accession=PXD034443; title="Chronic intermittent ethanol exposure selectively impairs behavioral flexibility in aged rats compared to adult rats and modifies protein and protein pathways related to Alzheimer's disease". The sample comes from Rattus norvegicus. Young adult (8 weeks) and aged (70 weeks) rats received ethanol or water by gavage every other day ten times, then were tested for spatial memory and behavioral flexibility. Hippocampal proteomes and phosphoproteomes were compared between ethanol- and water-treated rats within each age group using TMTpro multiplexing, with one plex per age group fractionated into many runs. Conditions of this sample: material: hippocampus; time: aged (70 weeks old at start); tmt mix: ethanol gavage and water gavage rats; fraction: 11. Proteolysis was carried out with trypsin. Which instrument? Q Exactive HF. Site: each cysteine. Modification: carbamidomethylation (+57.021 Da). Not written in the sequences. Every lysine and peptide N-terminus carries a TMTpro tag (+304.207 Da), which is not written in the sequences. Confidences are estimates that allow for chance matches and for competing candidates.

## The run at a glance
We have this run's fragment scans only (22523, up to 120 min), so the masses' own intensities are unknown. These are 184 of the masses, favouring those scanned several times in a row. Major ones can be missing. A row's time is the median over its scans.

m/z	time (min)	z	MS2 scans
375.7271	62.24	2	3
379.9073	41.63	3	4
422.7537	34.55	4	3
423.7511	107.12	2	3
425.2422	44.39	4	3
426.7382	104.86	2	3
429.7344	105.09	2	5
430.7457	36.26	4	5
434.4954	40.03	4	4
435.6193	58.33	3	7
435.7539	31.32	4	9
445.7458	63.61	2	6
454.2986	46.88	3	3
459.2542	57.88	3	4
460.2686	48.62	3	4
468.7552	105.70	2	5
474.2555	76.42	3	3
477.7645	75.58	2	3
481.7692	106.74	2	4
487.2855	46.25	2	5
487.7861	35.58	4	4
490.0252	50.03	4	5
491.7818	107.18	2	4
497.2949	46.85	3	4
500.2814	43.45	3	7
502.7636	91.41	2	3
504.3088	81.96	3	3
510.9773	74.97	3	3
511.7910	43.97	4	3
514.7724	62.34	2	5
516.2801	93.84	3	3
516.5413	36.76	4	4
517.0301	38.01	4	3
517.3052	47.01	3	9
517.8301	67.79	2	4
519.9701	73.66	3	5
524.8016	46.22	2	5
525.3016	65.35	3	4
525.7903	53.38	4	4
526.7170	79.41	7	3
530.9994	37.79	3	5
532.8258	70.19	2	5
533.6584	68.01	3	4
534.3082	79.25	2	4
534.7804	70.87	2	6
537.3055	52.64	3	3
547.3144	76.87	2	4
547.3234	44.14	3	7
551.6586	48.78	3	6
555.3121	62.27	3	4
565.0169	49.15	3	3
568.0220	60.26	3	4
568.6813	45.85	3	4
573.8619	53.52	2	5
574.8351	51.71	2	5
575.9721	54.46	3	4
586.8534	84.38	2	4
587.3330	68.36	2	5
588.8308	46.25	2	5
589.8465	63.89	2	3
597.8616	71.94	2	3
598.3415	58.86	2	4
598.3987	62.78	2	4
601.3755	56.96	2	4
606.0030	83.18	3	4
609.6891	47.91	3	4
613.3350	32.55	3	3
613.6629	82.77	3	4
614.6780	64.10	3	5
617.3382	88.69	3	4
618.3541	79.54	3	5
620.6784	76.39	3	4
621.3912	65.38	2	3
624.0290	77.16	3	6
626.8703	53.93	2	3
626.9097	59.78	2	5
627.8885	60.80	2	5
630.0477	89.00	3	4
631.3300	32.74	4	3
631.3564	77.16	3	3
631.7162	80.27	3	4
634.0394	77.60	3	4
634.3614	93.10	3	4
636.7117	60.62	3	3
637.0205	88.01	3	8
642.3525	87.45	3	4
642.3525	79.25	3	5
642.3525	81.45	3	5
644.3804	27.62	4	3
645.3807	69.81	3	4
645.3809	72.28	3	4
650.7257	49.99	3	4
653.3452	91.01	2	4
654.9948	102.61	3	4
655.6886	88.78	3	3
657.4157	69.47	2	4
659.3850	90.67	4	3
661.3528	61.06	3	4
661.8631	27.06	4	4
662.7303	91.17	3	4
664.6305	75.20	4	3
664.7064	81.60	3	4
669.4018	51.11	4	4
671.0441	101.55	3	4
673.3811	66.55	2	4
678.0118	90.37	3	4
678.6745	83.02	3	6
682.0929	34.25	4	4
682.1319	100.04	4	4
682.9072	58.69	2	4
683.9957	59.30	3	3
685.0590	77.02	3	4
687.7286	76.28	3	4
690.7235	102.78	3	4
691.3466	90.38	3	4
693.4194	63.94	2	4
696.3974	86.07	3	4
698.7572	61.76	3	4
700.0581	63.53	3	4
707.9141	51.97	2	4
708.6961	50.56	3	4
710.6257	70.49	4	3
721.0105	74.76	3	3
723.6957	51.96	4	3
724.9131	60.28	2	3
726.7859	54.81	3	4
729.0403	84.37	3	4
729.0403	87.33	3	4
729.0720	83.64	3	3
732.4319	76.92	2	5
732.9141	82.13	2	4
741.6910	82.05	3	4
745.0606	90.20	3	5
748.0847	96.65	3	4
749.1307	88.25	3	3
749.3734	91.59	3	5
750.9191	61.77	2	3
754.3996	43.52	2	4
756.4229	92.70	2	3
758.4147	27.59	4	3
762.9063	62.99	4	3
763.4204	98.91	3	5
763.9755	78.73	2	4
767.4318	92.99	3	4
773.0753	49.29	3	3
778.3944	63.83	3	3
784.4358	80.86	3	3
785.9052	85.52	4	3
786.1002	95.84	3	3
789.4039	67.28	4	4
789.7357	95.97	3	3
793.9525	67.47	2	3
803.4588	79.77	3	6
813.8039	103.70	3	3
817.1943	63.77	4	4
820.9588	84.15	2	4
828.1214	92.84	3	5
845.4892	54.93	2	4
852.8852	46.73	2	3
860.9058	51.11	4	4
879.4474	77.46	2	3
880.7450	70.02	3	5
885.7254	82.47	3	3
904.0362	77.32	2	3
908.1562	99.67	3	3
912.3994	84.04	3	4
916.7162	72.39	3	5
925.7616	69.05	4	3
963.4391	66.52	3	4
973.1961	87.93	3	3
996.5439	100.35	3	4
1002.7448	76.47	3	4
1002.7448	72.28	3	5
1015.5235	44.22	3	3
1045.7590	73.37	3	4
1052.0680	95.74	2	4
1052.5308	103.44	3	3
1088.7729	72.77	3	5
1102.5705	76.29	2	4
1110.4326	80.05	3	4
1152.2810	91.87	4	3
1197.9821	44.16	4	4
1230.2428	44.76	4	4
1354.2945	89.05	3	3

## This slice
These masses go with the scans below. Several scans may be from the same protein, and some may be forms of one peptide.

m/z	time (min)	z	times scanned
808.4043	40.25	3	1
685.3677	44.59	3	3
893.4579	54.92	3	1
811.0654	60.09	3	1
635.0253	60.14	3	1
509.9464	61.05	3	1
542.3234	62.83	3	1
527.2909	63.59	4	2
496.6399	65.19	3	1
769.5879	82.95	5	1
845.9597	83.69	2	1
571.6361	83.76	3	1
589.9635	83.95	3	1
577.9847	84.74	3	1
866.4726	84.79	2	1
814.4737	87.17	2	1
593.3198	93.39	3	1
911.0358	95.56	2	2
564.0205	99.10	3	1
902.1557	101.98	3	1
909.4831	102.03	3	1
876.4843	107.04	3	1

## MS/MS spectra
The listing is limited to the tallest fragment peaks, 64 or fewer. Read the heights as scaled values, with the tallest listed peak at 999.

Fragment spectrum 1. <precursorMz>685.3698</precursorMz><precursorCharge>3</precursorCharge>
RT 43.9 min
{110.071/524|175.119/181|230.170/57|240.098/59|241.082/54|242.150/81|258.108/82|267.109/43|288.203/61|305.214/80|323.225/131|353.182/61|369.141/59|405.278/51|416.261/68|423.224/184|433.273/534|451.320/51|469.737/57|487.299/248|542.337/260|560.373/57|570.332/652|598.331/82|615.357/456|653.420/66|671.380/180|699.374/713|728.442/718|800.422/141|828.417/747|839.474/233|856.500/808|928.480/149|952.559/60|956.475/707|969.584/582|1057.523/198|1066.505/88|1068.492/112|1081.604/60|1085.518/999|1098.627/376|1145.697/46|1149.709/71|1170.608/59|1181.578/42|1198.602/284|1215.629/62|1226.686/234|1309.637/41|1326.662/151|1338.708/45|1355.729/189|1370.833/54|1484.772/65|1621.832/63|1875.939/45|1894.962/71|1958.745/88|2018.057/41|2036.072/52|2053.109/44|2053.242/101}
Peptide candidates:
#1 QHEEQELQLQAQLR, confident
Fragment assignments: 175.119: y1, 288.203: y2, 416.261: y3, 487.299: y4, 615.357: y5, 728.442: y6, 856.500: y7, 969.584: y8, 1098.627: y9, 1226.686: y10, 1355.729: y11, 1484.772: y12, 1621.832: y13, 433.273: b1, 570.332: b2, 699.374: b3, 828.417: b4, 956.475: b5, 1085.518: b6, 1198.602: b7, 1326.662: b8, 598.331: y5-NH3, 839.474: y7-NH3, 952.559: y8-NH3, 1081.604: y9-NH3, 1338.708: y11-NH3, 469.737: b5-H2O²⁺, 1068.492: b6-NH3, 1181.578: b7-NH3, 1309.637: b8-NH3, 405.278: a1, 542.337: a2, 671.380: a3, 800.422: a4, 928.480: a5, 1057.523: a6, 1170.608: a7, 240.098: internal EQ-H2O, 242.150: internal LQ, 258.108: internal EQ, 267.109: internal HE, 110.071: H immonium, 305.214: cleaved tag

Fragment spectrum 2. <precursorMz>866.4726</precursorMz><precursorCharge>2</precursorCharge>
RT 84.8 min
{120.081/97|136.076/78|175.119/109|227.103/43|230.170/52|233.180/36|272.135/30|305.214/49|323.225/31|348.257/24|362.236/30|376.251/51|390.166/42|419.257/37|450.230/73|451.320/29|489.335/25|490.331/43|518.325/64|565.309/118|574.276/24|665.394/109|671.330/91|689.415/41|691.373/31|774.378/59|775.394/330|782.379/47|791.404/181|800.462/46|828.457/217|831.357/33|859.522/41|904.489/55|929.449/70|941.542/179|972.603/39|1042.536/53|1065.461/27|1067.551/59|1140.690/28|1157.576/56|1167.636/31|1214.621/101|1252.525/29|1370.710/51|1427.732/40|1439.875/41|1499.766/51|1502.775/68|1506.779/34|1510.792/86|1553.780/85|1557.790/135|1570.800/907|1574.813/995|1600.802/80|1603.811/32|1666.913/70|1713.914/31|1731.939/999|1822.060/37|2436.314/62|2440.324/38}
Peptide candidates:
#1 GGVFYIPEYLNR, confident
Fragment assignments: 175.119: y1, 565.309: y4, 791.404: y6, 904.489: y7, 1067.551: y8, 1214.621: y9, 1370.710: y11, 362.236: b1, 419.257: b2, 518.325: b3, 665.394: b4, 828.457: b5, 941.542: b6, 1167.636: b8, 272.135: y2-NH3, 774.378: y6-NH3, 490.331: a3, 800.462: a5, 1731.939: precursor, 390.166: internal PEY, 120.081: F immonium, 136.076: Y immonium, 305.214: cleaved tag

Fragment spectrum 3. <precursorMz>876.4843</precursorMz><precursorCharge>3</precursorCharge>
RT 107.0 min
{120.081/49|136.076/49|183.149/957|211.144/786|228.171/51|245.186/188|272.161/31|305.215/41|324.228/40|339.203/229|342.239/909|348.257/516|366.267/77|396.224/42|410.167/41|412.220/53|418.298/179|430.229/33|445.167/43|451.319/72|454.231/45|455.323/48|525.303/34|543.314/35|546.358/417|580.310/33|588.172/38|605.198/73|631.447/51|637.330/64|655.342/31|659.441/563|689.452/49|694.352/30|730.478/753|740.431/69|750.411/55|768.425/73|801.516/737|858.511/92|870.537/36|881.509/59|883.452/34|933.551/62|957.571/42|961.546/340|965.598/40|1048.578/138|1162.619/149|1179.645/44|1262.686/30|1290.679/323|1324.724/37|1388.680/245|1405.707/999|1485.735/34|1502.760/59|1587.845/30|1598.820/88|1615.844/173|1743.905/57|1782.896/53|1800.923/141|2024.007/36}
Peptide candidates:
#1 LQIAACSNQDPLQGTTGLIPLL, confident
Fragment assignments: 245.186: y2, 342.239: y3, 455.323: y4, 418.298: b1, 546.358: b2, 659.441: b3, 730.478: b4, 801.516: b5, 961.546: b6, 1048.578: b7, 1162.619: b8, 1290.679: b9, 1405.707: b10, 1502.760: b11, 1615.844: b12, 1743.905: b13, 1800.923: b14, 324.228: y3-H2O, 1388.680: b10-NH3, 1485.735: b11-NH3, 1598.820: b12-NH3, 631.447: a3, 933.551: a6, 1262.686: a9, 1587.845: a12, 183.149: internal PL-CO, 211.144: internal PL, 272.161: internal TGL, 339.203: internal PLQ, 396.224: internal PLQG, 445.167: internal SNQD, 454.231: internal QDPL, 305.215: cleaved tag

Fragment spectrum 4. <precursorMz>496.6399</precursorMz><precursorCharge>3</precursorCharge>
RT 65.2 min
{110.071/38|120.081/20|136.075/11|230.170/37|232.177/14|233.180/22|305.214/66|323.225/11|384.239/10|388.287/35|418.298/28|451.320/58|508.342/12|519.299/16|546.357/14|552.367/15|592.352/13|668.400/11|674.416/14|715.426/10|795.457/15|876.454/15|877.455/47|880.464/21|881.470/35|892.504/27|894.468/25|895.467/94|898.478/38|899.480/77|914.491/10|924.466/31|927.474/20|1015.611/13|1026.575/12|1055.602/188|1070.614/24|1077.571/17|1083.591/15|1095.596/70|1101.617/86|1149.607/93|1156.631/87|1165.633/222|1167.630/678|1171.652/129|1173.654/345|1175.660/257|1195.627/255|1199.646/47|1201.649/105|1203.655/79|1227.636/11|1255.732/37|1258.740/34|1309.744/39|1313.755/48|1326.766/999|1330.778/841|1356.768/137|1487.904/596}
Peptide candidates:
#1 LQQVLEK plus a sodium ion in place of a proton (+21.982 Da), site not determined, possible
Fragment assignments: 451.320: y1, 715.426: y3, 1070.614: y6, 418.298: b1, 546.357: b2, 674.416: b3, 1487.904: precursor, 305.214: cleaved tag

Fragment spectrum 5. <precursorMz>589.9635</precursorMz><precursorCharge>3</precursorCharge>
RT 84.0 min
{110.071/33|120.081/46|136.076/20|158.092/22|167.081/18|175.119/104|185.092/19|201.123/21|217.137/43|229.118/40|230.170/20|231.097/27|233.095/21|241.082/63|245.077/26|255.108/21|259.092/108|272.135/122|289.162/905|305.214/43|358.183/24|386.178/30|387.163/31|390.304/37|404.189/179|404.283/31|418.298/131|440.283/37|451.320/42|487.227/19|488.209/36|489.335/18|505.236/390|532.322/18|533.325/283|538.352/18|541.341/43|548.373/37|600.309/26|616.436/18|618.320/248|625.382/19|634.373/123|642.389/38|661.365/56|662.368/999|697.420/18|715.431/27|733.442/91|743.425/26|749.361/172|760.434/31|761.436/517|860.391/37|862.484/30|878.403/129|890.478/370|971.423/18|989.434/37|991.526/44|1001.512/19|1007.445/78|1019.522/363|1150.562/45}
Peptide candidates:
#1 IDEVEEMLTN(deam)NR, confident
Fragment assignments: 175.119: y1, 289.162: y2, 404.189: y3, 505.236: y4, 618.320: y5, 749.361: y6, 878.403: y7, 1007.445: y8, 418.298: b1, 533.325: b2, 662.368: b3, 761.436: b4, 890.478: b5, 1019.522: b6, 1150.562: b7, 158.092: y1-NH3, 272.135: y2-NH3, 386.178: y3-H2O, 387.163: y3-NH3, 487.227: y4-H2O, 488.209: y4-NH3, 600.309: y5-H2O, 860.391: y7-H2O, 989.434: y8-H2O, 743.425: b4-H2O, 1001.512: b6-H2O, 390.304: a1, 634.373: a3, 733.442: a4, 862.484: a5, 991.526: a6, 201.123: internal EV-CO, 229.118: internal EV, 231.097: internal EE-CO, 241.082: internal EE-H2O, 245.077: internal DE, 259.092: internal EE, 305.214: cleaved tag

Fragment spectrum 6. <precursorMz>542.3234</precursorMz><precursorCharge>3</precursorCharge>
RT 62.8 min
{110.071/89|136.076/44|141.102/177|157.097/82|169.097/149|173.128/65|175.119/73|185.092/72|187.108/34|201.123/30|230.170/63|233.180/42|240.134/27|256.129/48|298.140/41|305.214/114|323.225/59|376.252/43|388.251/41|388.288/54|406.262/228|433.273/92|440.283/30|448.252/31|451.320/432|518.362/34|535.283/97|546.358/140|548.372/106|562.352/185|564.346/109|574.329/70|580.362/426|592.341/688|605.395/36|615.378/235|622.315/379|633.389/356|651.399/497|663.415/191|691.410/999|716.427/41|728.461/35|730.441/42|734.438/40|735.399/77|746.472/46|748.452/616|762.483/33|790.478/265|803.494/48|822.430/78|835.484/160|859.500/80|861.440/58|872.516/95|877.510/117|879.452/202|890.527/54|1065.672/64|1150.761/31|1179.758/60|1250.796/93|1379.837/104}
Peptide candidates:
#1 TWVVSPAEK, confident
Fragment assignments: 451.320: y1, 580.362: y2, 651.399: y3, 748.452: y4, 835.484: y5, 406.262: b1, 592.341: b2, 691.410: b3, 790.478: b4, 877.510: b5, 562.352: y2-H2O, 633.389: y3-H2O, 730.441: y4-H2O, 574.329: b2-H2O, 859.500: b5-H2O, 564.346: a2, 663.415: a3, 762.483: a4, 141.102: internal PA-CO, 157.097: internal SP-CO, 169.097: internal PA, 185.092: internal SP, 187.108: internal VS, 256.129: internal SPA, 298.140: internal PAE, 305.214: cleaved tag

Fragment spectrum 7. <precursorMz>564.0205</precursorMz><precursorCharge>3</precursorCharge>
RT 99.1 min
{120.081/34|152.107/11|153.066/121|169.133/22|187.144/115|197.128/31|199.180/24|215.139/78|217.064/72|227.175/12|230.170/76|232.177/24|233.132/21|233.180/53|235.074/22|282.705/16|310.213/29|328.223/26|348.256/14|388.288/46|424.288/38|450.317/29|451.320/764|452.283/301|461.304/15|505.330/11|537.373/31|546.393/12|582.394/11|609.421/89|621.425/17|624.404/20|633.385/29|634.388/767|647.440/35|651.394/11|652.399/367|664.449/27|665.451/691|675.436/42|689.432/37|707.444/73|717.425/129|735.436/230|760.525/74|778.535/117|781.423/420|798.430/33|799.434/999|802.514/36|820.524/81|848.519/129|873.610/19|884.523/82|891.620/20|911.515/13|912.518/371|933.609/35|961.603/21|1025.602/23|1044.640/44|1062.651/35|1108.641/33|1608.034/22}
Peptide candidates:
#1 FLSM(ox)LLTLK, confident
Fragment assignments: 451.320: y1, 282.705: y2²⁺, 665.451: y3, 778.535: y4, 891.620: y5, 452.283: b1, 652.399: b3, 799.434: b4, 912.518: b5, 1025.602: b6, 546.393: y2-H2O, 647.440: y3-H2O, 760.525: y4-H2O, 873.610: y5-H2O, 634.388: b3-H2O, 735.436: b4-CH4SO, 781.423: b4-H2O, 848.519: b5-CH4SO, 961.603: b6-CH4SO, 1062.651: b7-CH4SO, 1108.641: b7-H2O, 424.288: a1, 537.373: a2, 624.404: a3, 884.523: a5, 187.144: internal LT-CO, 197.128: internal LT-H2O, 199.180: internal LL-CO, 215.139: internal LT, 217.064: internal SM(ox)-H2O, 227.175: internal LL, 235.074: internal SM(ox), 310.213: internal LLT-H2O, 328.223: internal LLT, 120.081: F immonium

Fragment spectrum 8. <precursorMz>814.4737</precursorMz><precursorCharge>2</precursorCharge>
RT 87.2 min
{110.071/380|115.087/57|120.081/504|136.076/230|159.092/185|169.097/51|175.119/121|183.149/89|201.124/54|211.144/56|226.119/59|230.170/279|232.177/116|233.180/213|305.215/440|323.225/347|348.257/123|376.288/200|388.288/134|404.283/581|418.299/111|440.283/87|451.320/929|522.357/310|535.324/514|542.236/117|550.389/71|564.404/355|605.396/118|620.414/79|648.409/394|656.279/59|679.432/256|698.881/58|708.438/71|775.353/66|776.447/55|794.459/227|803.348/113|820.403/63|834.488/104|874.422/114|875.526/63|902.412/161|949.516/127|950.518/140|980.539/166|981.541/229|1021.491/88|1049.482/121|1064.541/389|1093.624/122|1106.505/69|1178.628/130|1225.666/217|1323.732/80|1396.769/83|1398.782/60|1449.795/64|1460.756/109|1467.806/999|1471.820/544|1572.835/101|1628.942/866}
Peptide candidates:
#1 VMIWDDLK, confident
Fragment assignments: 451.320: y1, 564.404: y2, 679.432: y3, 794.459: y4, 980.539: y5, 1093.624: y6, 404.283: b1, 535.324: b2, 648.409: b3, 834.488: b4, 949.516: b5, 1064.541: b6, 776.447: y4-H2O, 376.288: a1, 620.414: a3, 159.092: W immonium, 305.215: cleaved tag, 950.518: b5 13C

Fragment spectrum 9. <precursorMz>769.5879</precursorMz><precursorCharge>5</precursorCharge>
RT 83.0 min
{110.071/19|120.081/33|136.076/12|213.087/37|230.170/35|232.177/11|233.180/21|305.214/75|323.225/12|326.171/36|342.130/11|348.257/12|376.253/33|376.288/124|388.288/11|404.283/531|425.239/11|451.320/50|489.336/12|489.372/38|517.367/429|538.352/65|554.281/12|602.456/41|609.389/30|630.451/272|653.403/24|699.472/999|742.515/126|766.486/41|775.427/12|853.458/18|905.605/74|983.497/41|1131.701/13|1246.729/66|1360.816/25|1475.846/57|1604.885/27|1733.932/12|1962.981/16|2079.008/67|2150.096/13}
Peptide candidates:
#1 APKPEDIDEEDDDVPDLVENFDEASK, probable
Fragment assignments: 451.320: y1, 538.352: y2, 609.389: y3, 853.458: y5, 376.253: b1, 905.605: b3, 1131.701: b5, 1246.729: b6, 1962.981: b12, 983.497: y6-NH3, 348.257: a1, 120.081: F immonium, 305.214: cleaved tag

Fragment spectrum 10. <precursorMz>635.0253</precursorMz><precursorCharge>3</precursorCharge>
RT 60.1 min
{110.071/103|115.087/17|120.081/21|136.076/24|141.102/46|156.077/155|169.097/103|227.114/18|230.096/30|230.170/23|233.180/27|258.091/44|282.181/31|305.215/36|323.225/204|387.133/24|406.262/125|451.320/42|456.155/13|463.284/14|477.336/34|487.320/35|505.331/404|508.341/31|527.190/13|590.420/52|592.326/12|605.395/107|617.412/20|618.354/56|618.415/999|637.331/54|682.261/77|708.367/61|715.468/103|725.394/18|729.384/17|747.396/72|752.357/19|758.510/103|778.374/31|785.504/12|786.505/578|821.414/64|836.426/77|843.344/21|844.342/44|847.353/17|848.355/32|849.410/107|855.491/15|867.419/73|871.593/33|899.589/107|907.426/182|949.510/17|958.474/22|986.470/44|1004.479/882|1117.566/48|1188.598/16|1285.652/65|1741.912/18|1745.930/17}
Peptide candidates:
#1 TCAAQLVSYPGK, probable
Fragment assignments: 451.320: y1, 508.341: y2, 605.395: y3, 855.491: y5, 406.262: b1, 637.331: b3, 708.367: b4, 836.426: b5, 949.510: b6, 136.076: Y immonium, 305.215: cleaved tag

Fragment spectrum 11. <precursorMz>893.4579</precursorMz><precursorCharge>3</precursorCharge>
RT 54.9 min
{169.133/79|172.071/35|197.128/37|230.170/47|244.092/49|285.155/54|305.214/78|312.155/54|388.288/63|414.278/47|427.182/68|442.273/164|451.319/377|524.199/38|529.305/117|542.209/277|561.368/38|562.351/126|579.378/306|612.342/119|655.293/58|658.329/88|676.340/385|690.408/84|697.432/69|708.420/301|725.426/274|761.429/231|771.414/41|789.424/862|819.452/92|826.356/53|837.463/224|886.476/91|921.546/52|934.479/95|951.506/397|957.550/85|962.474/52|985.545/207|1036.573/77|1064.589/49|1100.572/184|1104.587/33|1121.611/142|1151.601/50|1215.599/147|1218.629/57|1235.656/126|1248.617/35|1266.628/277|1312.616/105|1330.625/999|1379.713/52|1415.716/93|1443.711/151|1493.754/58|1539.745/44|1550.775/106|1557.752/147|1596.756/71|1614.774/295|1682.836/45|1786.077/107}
Peptide candidates:
#1 HSM(ox)LPVDDDINGLNEEQK, confident
Fragment assignments: 451.319: y1, 579.378: y2, 708.420: y3, 837.463: y4, 951.506: y5, 1064.589: y6, 1121.611: y7, 1235.656: y8, 442.273: b1, 529.305: b2, 676.340: b3, 789.424: b4, 886.476: b5, 985.545: b6, 1100.572: b7, 1215.599: b8, 1330.625: b9, 1443.711: b10, 1557.752: b11, 1614.774: b12, 561.368: y2-H2O, 562.351: y2-NH3, 690.408: y3-H2O, 819.452: y4-H2O, 934.479: y5-NH3, 1104.587: y7-NH3, 1218.629: y8-NH3, 612.342: b3-CH4SO, 658.329: b3-H2O, 725.426: b4-CH4SO, 771.414: b4-H2O, 921.546: b6-CH4SO, 1036.573: b7-CH4SO, 1151.601: b8-CH4SO, 1266.628: b9-CH4SO, 1312.616: b9-H2O, 1379.713: b10-CH4SO, 1493.754: b11-CH4SO, 1539.745: b11-H2O, 1550.775: b12-CH4SO, 1596.756: b12-H2O, 414.278: a1, 761.429: a4, 957.550: a6, 1415.716: a10, 169.133: internal PV-CO, 172.071: internal NG, 197.128: internal PV, 244.092: internal NE, 285.155: internal ING, 312.155: internal PVD, 427.182: internal PVDD, 542.209: internal PVDDD, 655.293: internal PVDDDI, 305.214: cleaved tag

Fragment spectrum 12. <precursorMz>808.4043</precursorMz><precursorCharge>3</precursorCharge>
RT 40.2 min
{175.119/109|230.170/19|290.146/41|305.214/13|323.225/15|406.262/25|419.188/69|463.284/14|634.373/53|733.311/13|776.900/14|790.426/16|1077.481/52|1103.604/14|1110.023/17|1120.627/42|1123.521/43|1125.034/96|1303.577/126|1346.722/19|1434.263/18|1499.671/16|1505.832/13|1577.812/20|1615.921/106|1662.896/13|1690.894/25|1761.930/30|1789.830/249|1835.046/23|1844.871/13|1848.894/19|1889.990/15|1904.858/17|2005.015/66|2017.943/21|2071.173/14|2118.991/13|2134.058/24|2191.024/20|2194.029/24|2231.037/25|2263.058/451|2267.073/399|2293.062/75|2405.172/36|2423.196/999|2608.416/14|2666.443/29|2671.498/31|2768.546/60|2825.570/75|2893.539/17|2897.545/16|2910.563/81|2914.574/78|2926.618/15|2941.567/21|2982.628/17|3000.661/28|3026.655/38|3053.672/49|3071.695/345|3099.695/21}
Peptide candidates:
#1 TLDSSVGRPEGSSLAQDEDR, confident
Fragment assignments: 175.119: y1, 290.146: y2, 419.188: y3, 733.311: y6, 1077.481: y10, 1303.577: y12, 1789.830: y17, 1904.858: y18, 2017.943: y19, 406.262: b1, 634.373: b3, 1120.627: b8, 1346.722: b10, 1577.812: b13, 1690.894: b14, 1761.930: b15, 1889.990: b16, 2005.015: b17, 2134.058: b18, 1499.671: y14-NH3, 790.426: b5-H2O, 1103.604: b8-NH3, 1662.896: a14, 2423.196: precursor, 305.214: cleaved tag

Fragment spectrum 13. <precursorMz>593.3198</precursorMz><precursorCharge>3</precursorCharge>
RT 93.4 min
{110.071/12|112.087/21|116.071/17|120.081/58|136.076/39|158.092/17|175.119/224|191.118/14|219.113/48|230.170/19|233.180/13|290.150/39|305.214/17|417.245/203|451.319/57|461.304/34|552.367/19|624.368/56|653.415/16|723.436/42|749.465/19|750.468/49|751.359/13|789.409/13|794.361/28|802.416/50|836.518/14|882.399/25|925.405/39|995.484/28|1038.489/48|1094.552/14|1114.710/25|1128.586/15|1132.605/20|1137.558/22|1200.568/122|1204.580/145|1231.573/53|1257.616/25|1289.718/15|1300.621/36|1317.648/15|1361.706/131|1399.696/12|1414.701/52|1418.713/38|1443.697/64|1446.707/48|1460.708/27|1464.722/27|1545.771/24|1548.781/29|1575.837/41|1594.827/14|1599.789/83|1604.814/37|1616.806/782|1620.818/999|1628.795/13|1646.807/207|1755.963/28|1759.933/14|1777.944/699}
Peptide candidates:
#1 GVYVLMSGLDLER with a sodium ion in place of a proton (+21.982 Da); the site is not settled, probable
Fragment assignments: 175.119: y1, 417.245: y3, 1317.648: y11, 461.304: b2, 624.368: b3, 723.436: b4, 836.518: b5, 1361.706: b10, 158.092: y1-NH3, 794.361: y7-NH3, 925.405: y8-NH3, 1038.489: y9-NH3, 1137.558: y10-NH3, 1300.621: y11-NH3, 1399.696: y12-NH3, 1777.944: precursor, 112.087: R-NH3 immonium, 136.076: Y immonium, 305.214: cleaved tag

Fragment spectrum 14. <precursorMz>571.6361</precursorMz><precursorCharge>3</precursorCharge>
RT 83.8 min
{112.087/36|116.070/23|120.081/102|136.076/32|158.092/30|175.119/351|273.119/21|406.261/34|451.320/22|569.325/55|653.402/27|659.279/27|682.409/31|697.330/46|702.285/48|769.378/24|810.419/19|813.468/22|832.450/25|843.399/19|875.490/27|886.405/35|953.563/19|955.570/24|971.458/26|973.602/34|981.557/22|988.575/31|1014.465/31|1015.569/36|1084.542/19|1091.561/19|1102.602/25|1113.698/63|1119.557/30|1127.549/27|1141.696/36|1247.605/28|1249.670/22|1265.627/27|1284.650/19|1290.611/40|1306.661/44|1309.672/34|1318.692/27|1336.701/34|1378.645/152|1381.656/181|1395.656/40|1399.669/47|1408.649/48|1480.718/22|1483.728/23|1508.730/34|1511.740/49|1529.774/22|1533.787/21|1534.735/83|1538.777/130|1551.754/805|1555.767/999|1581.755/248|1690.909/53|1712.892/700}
Peptide candidates: no confident match

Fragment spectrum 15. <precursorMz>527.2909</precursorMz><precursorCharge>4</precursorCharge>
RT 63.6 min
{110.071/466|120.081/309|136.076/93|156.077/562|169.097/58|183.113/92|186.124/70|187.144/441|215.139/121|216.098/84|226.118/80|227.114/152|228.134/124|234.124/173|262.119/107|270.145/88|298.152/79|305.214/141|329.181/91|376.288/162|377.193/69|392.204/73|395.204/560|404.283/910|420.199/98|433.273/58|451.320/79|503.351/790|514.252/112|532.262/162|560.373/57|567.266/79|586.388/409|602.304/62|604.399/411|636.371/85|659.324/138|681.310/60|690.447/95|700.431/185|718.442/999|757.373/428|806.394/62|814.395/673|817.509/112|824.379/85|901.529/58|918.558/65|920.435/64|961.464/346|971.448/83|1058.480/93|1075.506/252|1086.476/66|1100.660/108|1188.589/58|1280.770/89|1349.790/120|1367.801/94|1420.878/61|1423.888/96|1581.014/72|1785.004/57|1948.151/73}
Peptide candidates:
#1 VVTNVTLNFGPQHPAAH, confident
Fragment assignments: 156.077: y1, 227.114: y2, 298.152: y3, 395.204: y4, 532.262: y5, 757.373: y7, 814.395: y8, 961.464: y9, 1075.506: y10, 1188.589: y11, 404.283: b1, 503.351: b2, 604.399: b3, 718.442: b4, 817.509: b5, 918.558: b6, 377.193: y4-H2O, 1058.480: y10-NH3, 586.388: b3-H2O, 700.431: b4-H2O, 901.529: b6-NH3, 376.288: a1, 690.447: a4, 169.097: internal PA, 187.144: internal TL-CO, 215.139: internal TL, 216.098: internal TN, 226.118: internal PQ, 228.134: internal LN, 234.124: internal NF-CO, 262.119: internal NF, 329.181: internal TLN, 420.199: internal GPQH, 602.304: internal PQHPAA, 110.071: H immonium, 120.081: F immonium, 305.214: cleaved tag

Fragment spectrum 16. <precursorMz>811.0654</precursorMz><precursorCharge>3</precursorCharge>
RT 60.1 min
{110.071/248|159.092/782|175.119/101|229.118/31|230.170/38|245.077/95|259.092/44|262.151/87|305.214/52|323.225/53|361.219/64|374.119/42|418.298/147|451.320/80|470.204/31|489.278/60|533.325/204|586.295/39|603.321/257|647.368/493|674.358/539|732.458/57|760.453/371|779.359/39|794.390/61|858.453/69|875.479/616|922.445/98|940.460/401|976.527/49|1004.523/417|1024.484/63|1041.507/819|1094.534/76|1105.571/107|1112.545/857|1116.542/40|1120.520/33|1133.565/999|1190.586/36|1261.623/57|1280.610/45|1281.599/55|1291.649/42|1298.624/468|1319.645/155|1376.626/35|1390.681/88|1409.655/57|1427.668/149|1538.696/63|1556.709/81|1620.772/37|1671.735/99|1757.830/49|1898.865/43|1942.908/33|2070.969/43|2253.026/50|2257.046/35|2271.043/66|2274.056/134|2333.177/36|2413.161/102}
Peptide candidates:
#1 LDNLDEEWATEHANQVSR, confident
Fragment assignments: 175.119: y1, 262.151: y2, 361.219: y3, 489.278: y4, 603.321: y5, 674.358: y6, 940.460: y8, 1041.507: y9, 1112.545: y10, 1298.624: y11, 1427.668: y12, 1556.709: y13, 1671.735: y14, 1898.865: y16, 418.298: b1, 533.325: b2, 647.368: b3, 760.453: b4, 875.479: b5, 1004.523: b6, 1133.565: b7, 1319.645: b8, 1390.681: b9, 1620.772: b11, 1757.830: b12, 1942.908: b14, 2070.969: b15, 586.295: y5-NH3, 794.390: y7-NH3, 922.445: y8-H2O, 1024.484: y9-NH3, 1094.534: y10-H2O, 1280.610: y11-H2O, 1281.599: y11-NH3, 1409.655: y12-H2O, 1538.696: y13-H2O, 858.453: b5-NH3, 1116.542: b7-NH3, 1120.520: b17-NH3²⁺, 732.458: a4, 976.527: a6, 1105.571: a7, 1291.649: a8, 229.118: internal LD, 245.077: internal DE, 259.092: internal EE, 374.119: internal DEE, 110.071: H immonium, 159.092: W immonium, 305.214: cleaved tag

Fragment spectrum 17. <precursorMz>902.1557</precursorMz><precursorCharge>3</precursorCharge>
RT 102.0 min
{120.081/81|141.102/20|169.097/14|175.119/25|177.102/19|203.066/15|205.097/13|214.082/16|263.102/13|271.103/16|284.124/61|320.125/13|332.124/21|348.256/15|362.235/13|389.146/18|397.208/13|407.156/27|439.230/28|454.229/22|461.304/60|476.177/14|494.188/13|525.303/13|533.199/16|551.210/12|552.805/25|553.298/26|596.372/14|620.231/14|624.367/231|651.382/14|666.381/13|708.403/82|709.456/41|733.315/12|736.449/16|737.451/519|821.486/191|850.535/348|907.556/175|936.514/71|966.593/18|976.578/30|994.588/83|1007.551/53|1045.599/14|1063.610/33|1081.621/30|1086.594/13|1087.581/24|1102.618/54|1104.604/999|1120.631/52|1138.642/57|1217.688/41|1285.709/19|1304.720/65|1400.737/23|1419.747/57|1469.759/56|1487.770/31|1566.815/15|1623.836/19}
Peptide candidates:
#1 GVYIIGSSGFDSIPADLGVLYTR, confident
Fragment assignments: 175.119: y1, 439.230: y3, 651.382: y5, 708.403: y6, 821.486: y7, 936.514: y8, 1007.551: y9, 1104.604: y10, 552.805: y10²⁺, 1217.688: y11, 1304.720: y12, 1419.747: y13, 1566.815: y14, 1623.836: y15, 362.235: b1, 461.304: b2, 624.367: b3, 737.451: b4, 850.535: b5, 907.556: b6, 994.588: b7, 1081.621: b8, 1138.642: b9, 1285.709: b10, 1400.737: b11, 1487.770: b12, 1086.594: y10-H2O, 1087.581: y10-NH3, 976.578: b7-H2O, 1063.610: b8-H2O, 1120.631: b9-H2O, 1469.759: b12-H2O, 596.372: a3, 709.456: a4, 966.593: a7, 141.102: internal PA-CO, 169.097: internal PA, 177.102: internal GF-CO, 203.066: internal DS, 205.097: internal GF, 263.102: internal FD, 284.124: internal PAD, 320.125: internal GFD, 397.208: internal IPAD, 407.156: internal SGFD, 454.229: internal PADLG, 553.298: internal PADLGV, 120.081: F immonium

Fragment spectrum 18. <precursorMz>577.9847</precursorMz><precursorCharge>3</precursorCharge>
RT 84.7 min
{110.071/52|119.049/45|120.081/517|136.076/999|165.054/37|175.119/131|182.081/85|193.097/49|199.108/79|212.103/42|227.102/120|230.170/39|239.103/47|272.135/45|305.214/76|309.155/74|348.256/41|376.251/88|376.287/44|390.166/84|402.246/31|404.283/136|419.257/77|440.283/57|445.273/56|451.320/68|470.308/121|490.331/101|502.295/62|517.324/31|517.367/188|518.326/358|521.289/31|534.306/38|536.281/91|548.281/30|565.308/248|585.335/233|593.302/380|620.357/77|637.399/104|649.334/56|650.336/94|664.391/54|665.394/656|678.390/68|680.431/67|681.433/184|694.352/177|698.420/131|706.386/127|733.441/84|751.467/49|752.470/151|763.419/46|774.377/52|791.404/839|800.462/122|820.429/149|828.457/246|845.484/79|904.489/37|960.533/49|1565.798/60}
Same neutral mass as scan 2, in a different charge state and at about the same time. The peaks in common include scan 2's b2, b3, b4, b5, y1, y4, y6 and y7.
Peptide candidates:
#1 GGVFYIPEYLNR, confident
Fragment assignments: 175.119: y1, 402.246: y3, 565.308: y4, 694.352: y5, 791.404: y6, 904.489: y7, 419.257: b2, 518.326: b3, 665.394: b4, 828.457: b5, 272.135: y2-NH3, 548.281: y4-NH3, 774.377: y6-NH3, 490.331: a3, 637.399: a4, 800.462: a5, 199.108: internal PE-CO, 227.102: internal PE, 390.166: internal PEY, 120.081: F immonium, 136.076: Y immonium, 305.214: cleaved tag

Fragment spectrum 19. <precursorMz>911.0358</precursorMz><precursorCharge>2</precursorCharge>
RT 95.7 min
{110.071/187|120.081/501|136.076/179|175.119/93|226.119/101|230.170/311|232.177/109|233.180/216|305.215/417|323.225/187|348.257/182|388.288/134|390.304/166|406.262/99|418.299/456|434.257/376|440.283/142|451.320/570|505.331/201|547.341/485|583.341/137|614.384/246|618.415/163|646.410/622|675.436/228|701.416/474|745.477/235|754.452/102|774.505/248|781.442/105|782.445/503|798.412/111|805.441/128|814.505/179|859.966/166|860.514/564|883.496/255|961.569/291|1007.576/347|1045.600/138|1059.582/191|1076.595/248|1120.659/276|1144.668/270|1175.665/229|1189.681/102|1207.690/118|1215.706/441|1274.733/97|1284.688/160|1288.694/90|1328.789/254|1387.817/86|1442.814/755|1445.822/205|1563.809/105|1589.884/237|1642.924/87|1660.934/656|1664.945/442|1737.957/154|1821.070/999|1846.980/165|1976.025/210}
Peptide candidates:
#1 ELVVDFLSYK, confident
Fragment assignments: 451.320: y1, 614.384: y2, 701.416: y3, 814.505: y4, 961.569: y5, 1076.595: y6, 1175.665: y7, 1274.733: y8, 1387.817: y9, 434.257: b1, 547.341: b2, 646.410: b3, 745.477: b4, 860.514: b5, 1007.576: b6, 1120.659: b7, 1207.690: b8, 1189.681: b8-H2O, 406.262: a1, 618.415: a3, 1821.070: precursor, 120.081: F immonium, 136.076: Y immonium, 305.215: cleaved tag

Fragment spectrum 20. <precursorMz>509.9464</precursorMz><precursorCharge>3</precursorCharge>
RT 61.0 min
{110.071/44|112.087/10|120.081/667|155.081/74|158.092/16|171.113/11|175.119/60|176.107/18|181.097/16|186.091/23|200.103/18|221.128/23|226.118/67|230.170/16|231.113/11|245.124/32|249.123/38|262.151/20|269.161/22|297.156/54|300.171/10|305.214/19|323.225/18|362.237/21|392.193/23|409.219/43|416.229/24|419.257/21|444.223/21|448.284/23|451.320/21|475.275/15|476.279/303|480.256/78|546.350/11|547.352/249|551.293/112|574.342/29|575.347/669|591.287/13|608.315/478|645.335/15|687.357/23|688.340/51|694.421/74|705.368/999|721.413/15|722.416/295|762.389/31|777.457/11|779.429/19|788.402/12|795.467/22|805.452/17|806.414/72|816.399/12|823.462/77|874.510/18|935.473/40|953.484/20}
Peptide candidates:
#1 GGGVFTPGAAFSR, confident
Fragment assignments: 175.119: y1, 262.151: y2, 409.219: y3, 480.256: y4, 551.293: y5, 608.315: y6, 705.368: y7, 806.414: y8, 953.484: y9, 362.237: b1, 419.257: b2, 476.279: b3, 575.347: b4, 722.416: b5, 823.462: b6, 158.092: y1-NH3, 245.124: y2-NH3, 392.193: y3-NH3, 591.287: y6-NH3, 687.357: y7-H2O, 688.340: y7-NH3, 788.402: y8-H2O, 935.473: y9-H2O, 805.452: b6-H2O, 448.284: a3, 547.352: a4, 694.421: a5, 795.467: a6, 155.081: internal PG, 200.103: internal GAA, 221.128: internal FT-CO, 226.118: internal PGA, 231.113: internal FT-H2O, 249.123: internal FT, 297.156: internal PGAA, 444.223: internal PGAAF, 112.087: R-NH3 immonium, 120.081: F immonium, 305.214: cleaved tag

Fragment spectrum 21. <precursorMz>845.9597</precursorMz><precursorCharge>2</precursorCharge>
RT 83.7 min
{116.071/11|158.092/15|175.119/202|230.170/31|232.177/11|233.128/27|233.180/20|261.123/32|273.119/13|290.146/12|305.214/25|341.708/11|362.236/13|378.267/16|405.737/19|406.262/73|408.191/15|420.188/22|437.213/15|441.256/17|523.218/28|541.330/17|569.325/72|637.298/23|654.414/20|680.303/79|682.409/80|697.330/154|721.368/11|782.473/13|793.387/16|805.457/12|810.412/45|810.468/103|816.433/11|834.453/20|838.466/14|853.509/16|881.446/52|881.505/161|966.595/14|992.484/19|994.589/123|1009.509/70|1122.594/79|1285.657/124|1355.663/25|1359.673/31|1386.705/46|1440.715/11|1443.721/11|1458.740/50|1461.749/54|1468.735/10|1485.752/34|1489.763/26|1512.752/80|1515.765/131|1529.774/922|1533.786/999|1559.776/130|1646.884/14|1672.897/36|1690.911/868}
Peptide candidates:
#1 TYLQALPYFDR, confident
Fragment assignments: 175.119: y1, 290.146: y2, 437.213: y3, 697.330: y5, 810.412: y6, 881.446: y7, 1009.509: y8, 1122.594: y9, 1285.657: y10, 406.262: b1, 569.325: b2, 682.409: b3, 810.468: b4, 881.505: b5, 994.589: b6, 158.092: y1-NH3, 273.119: y2-NH3, 420.188: y3-NH3, 680.303: y5-NH3, 793.387: y6-NH3, 992.484: y8-NH3, 378.267: a1, 541.330: a2, 654.414: a3, 782.473: a4, 853.509: a5, 966.595: a6, 1690.911: precursor, 408.191: internal PYF, 523.218: internal PYFD, 305.214: cleaved tag

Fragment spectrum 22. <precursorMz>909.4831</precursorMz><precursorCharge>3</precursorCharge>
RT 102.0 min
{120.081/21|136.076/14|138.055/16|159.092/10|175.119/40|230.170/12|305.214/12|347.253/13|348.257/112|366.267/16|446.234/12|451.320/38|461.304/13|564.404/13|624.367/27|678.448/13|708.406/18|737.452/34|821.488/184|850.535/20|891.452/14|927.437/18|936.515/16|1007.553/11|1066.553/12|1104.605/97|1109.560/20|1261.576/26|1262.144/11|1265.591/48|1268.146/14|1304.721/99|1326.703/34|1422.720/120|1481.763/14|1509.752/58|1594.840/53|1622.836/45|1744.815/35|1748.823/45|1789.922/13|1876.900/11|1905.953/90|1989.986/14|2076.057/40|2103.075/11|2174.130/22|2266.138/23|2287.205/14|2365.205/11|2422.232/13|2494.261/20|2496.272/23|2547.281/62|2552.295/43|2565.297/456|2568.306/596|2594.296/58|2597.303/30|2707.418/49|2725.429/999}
Relative to scan 17, this peptide measures about 21.98 Da heavier. The peaks in common include scan 17's b5, y1, y6, y7, y8, y9, y10 and y12. Shifted by that mass: that scan's b11 to 1422.720, b12 to 1509.752.
Peptide candidates:
#1 GVYIIGSSGFDSIPADLGVLYTR with a sodium ion in place of a proton (+21.982 Da); the site is not settled, probable
Fragment assignments: 175.119: y1, 708.406: y6, 821.488: y7, 936.515: y8, 1007.553: y9, 1104.605: y10, 1304.721: y12, 1876.900: y18, 1989.986: y19, 2103.075: y20, 2266.138: y21, 2365.205: y22, 461.304: b2, 624.367: b3, 737.452: b4, 850.535: b5, 1422.720: b11, 1509.752: b12, 1622.836: b13, 1905.953: b16, 2076.057: b18, 1481.763: a12, 1594.840: a13, 120.081: F immonium, 136.076: Y immonium, 305.214: cleaved tag

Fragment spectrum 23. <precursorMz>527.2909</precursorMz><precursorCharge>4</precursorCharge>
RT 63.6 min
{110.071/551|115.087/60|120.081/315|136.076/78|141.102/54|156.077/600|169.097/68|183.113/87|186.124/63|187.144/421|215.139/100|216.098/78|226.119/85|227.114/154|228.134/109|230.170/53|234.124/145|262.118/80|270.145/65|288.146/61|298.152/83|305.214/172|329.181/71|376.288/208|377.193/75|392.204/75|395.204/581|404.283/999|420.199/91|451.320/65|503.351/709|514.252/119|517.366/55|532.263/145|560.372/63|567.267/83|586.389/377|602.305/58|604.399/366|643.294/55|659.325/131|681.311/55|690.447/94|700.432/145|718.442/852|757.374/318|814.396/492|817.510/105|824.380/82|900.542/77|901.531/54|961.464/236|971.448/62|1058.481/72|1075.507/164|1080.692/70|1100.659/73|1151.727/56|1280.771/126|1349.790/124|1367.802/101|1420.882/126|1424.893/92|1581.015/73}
The same precursor as scan 15 and at about the same time. Shared peaks include that scan's y2, y3, y4, y5, y7, y8, y9 and y10.
Peptide candidates:
#1 VVTNVTLNFGPQHPAAH, confident
Fragment assignments: 156.077: y1, 227.114: y2, 298.152: y3, 395.204: y4, 532.263: y5, 757.374: y7, 814.396: y8, 961.464: y9, 1075.507: y10, 404.283: b1, 503.351: b2, 604.399: b3, 718.442: b4, 817.510: b5, 377.193: y4-H2O, 643.294: y6-NH3, 1058.481: y10-NH3, 586.389: b3-H2O, 700.432: b4-H2O, 900.542: b6-H2O, 901.531: b6-NH3, 376.288: a1, 690.447: a4, 141.102: internal PA-CO, 169.097: internal PA, 187.144: internal TL-CO, 215.139: internal TL, 216.098: internal TN, 226.119: internal PQ, 228.134: internal LN, 234.124: internal NF-CO, 262.118: internal NF, 329.181: internal TLN, 420.199: internal GPQH, 602.305: internal PQHPAA, 110.071: H immonium, 120.081: F immonium, 305.214: cleaved tag

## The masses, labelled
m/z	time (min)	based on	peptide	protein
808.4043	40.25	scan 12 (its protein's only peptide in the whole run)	TLDSSVGRPEGSSLAQDEDR	Csf1 (rests on one peptide)
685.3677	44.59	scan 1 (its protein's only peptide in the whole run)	QHEEQELQLQAQLR	Golga4 (rests on one peptide)
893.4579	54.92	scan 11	HSM(ox)LPVDDDINGLNEEQK	Ivd
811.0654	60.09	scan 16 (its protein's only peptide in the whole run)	LDNLDEEWATEHANQVSR	Odr4 (rests on one peptide)
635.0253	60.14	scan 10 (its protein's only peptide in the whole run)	TCAAQLVSYPGK	Ncbp1 (rests on one peptide)
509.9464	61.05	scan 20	GGGVFTPGAAFSR	Sccpdh
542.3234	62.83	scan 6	TWVVSPAEK	Eps15
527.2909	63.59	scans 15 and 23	VVTNVTLNFGPQHPAAH	Ndufs2
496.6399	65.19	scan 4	LQQVLEK and a sodium ion in place of a proton (+21.982 Da), position not fixed by the fragments (only a guess)	Sccpdh, if the peptide is right
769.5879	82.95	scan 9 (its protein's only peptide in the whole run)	APKPEDIDEEDDDVPDLVENFDEASK	Btf3l4 (rests on one peptide)
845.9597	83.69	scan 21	TYLQALPYFDR	Ndufs2
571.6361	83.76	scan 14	unknown	-
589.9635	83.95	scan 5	IDEVEEMLTN(deam)NR	Ndufs2
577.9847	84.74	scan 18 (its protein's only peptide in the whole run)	GGVFYIPEYLNR	Prkaa2 (rests on one peptide)
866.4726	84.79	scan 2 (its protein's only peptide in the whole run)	GGVFYIPEYLNR	Prkaa2 (rests on one peptide)
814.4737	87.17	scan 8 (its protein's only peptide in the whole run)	VMIWDDLK	Wdr45b (rests on one peptide)
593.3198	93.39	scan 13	GVYVLMSGLDLER + a sodium ion in place of a proton (+21.982 Da) (site open)	Ivd
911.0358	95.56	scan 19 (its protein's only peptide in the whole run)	ELVVDFLSYK	Bcl2l1 (rests on one peptide)
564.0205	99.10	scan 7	FLSM(ox)LLTLK	Acsbg1 (or a close relative)
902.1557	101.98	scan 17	GVYIIGSSGFDSIPADLGVLYTR	Sccpdh
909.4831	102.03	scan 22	GVYIIGSSGFDSIPADLGVLYTR with a sodium ion in place of a proton (+21.982 Da); the site is not settled	Sccpdh
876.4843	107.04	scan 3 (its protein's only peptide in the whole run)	LQIAACSNQDPLQGTTGLIPLL	Sod2 (rests on one peptide)

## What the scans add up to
- Scans 5, 15, 21 and 23: 3 peptides of NADH dehydrogenase [ubiquinone] iron-sulfur protein 2, mitochondrial (Ndufs2, Q641Y2). These scans cover residues 76-92, 128-138 and 255-266 of its 463 residues.
- Scans 11 and 13: 2 peptides of Isovaleryl-CoA dehydrogenase, mitochondrial (Ivd, P12007). These scans cover residues 31-48 and 273-285 of its 424 residues.
- Scans 17, 20 and 22: 2 peptides of Saccharopine dehydrogenase-like oxidoreductase (Sccpdh, Q6AY30). These scans cover residues 145-167 and 395-407 of its 429 residues. Scan 4 may belong here too.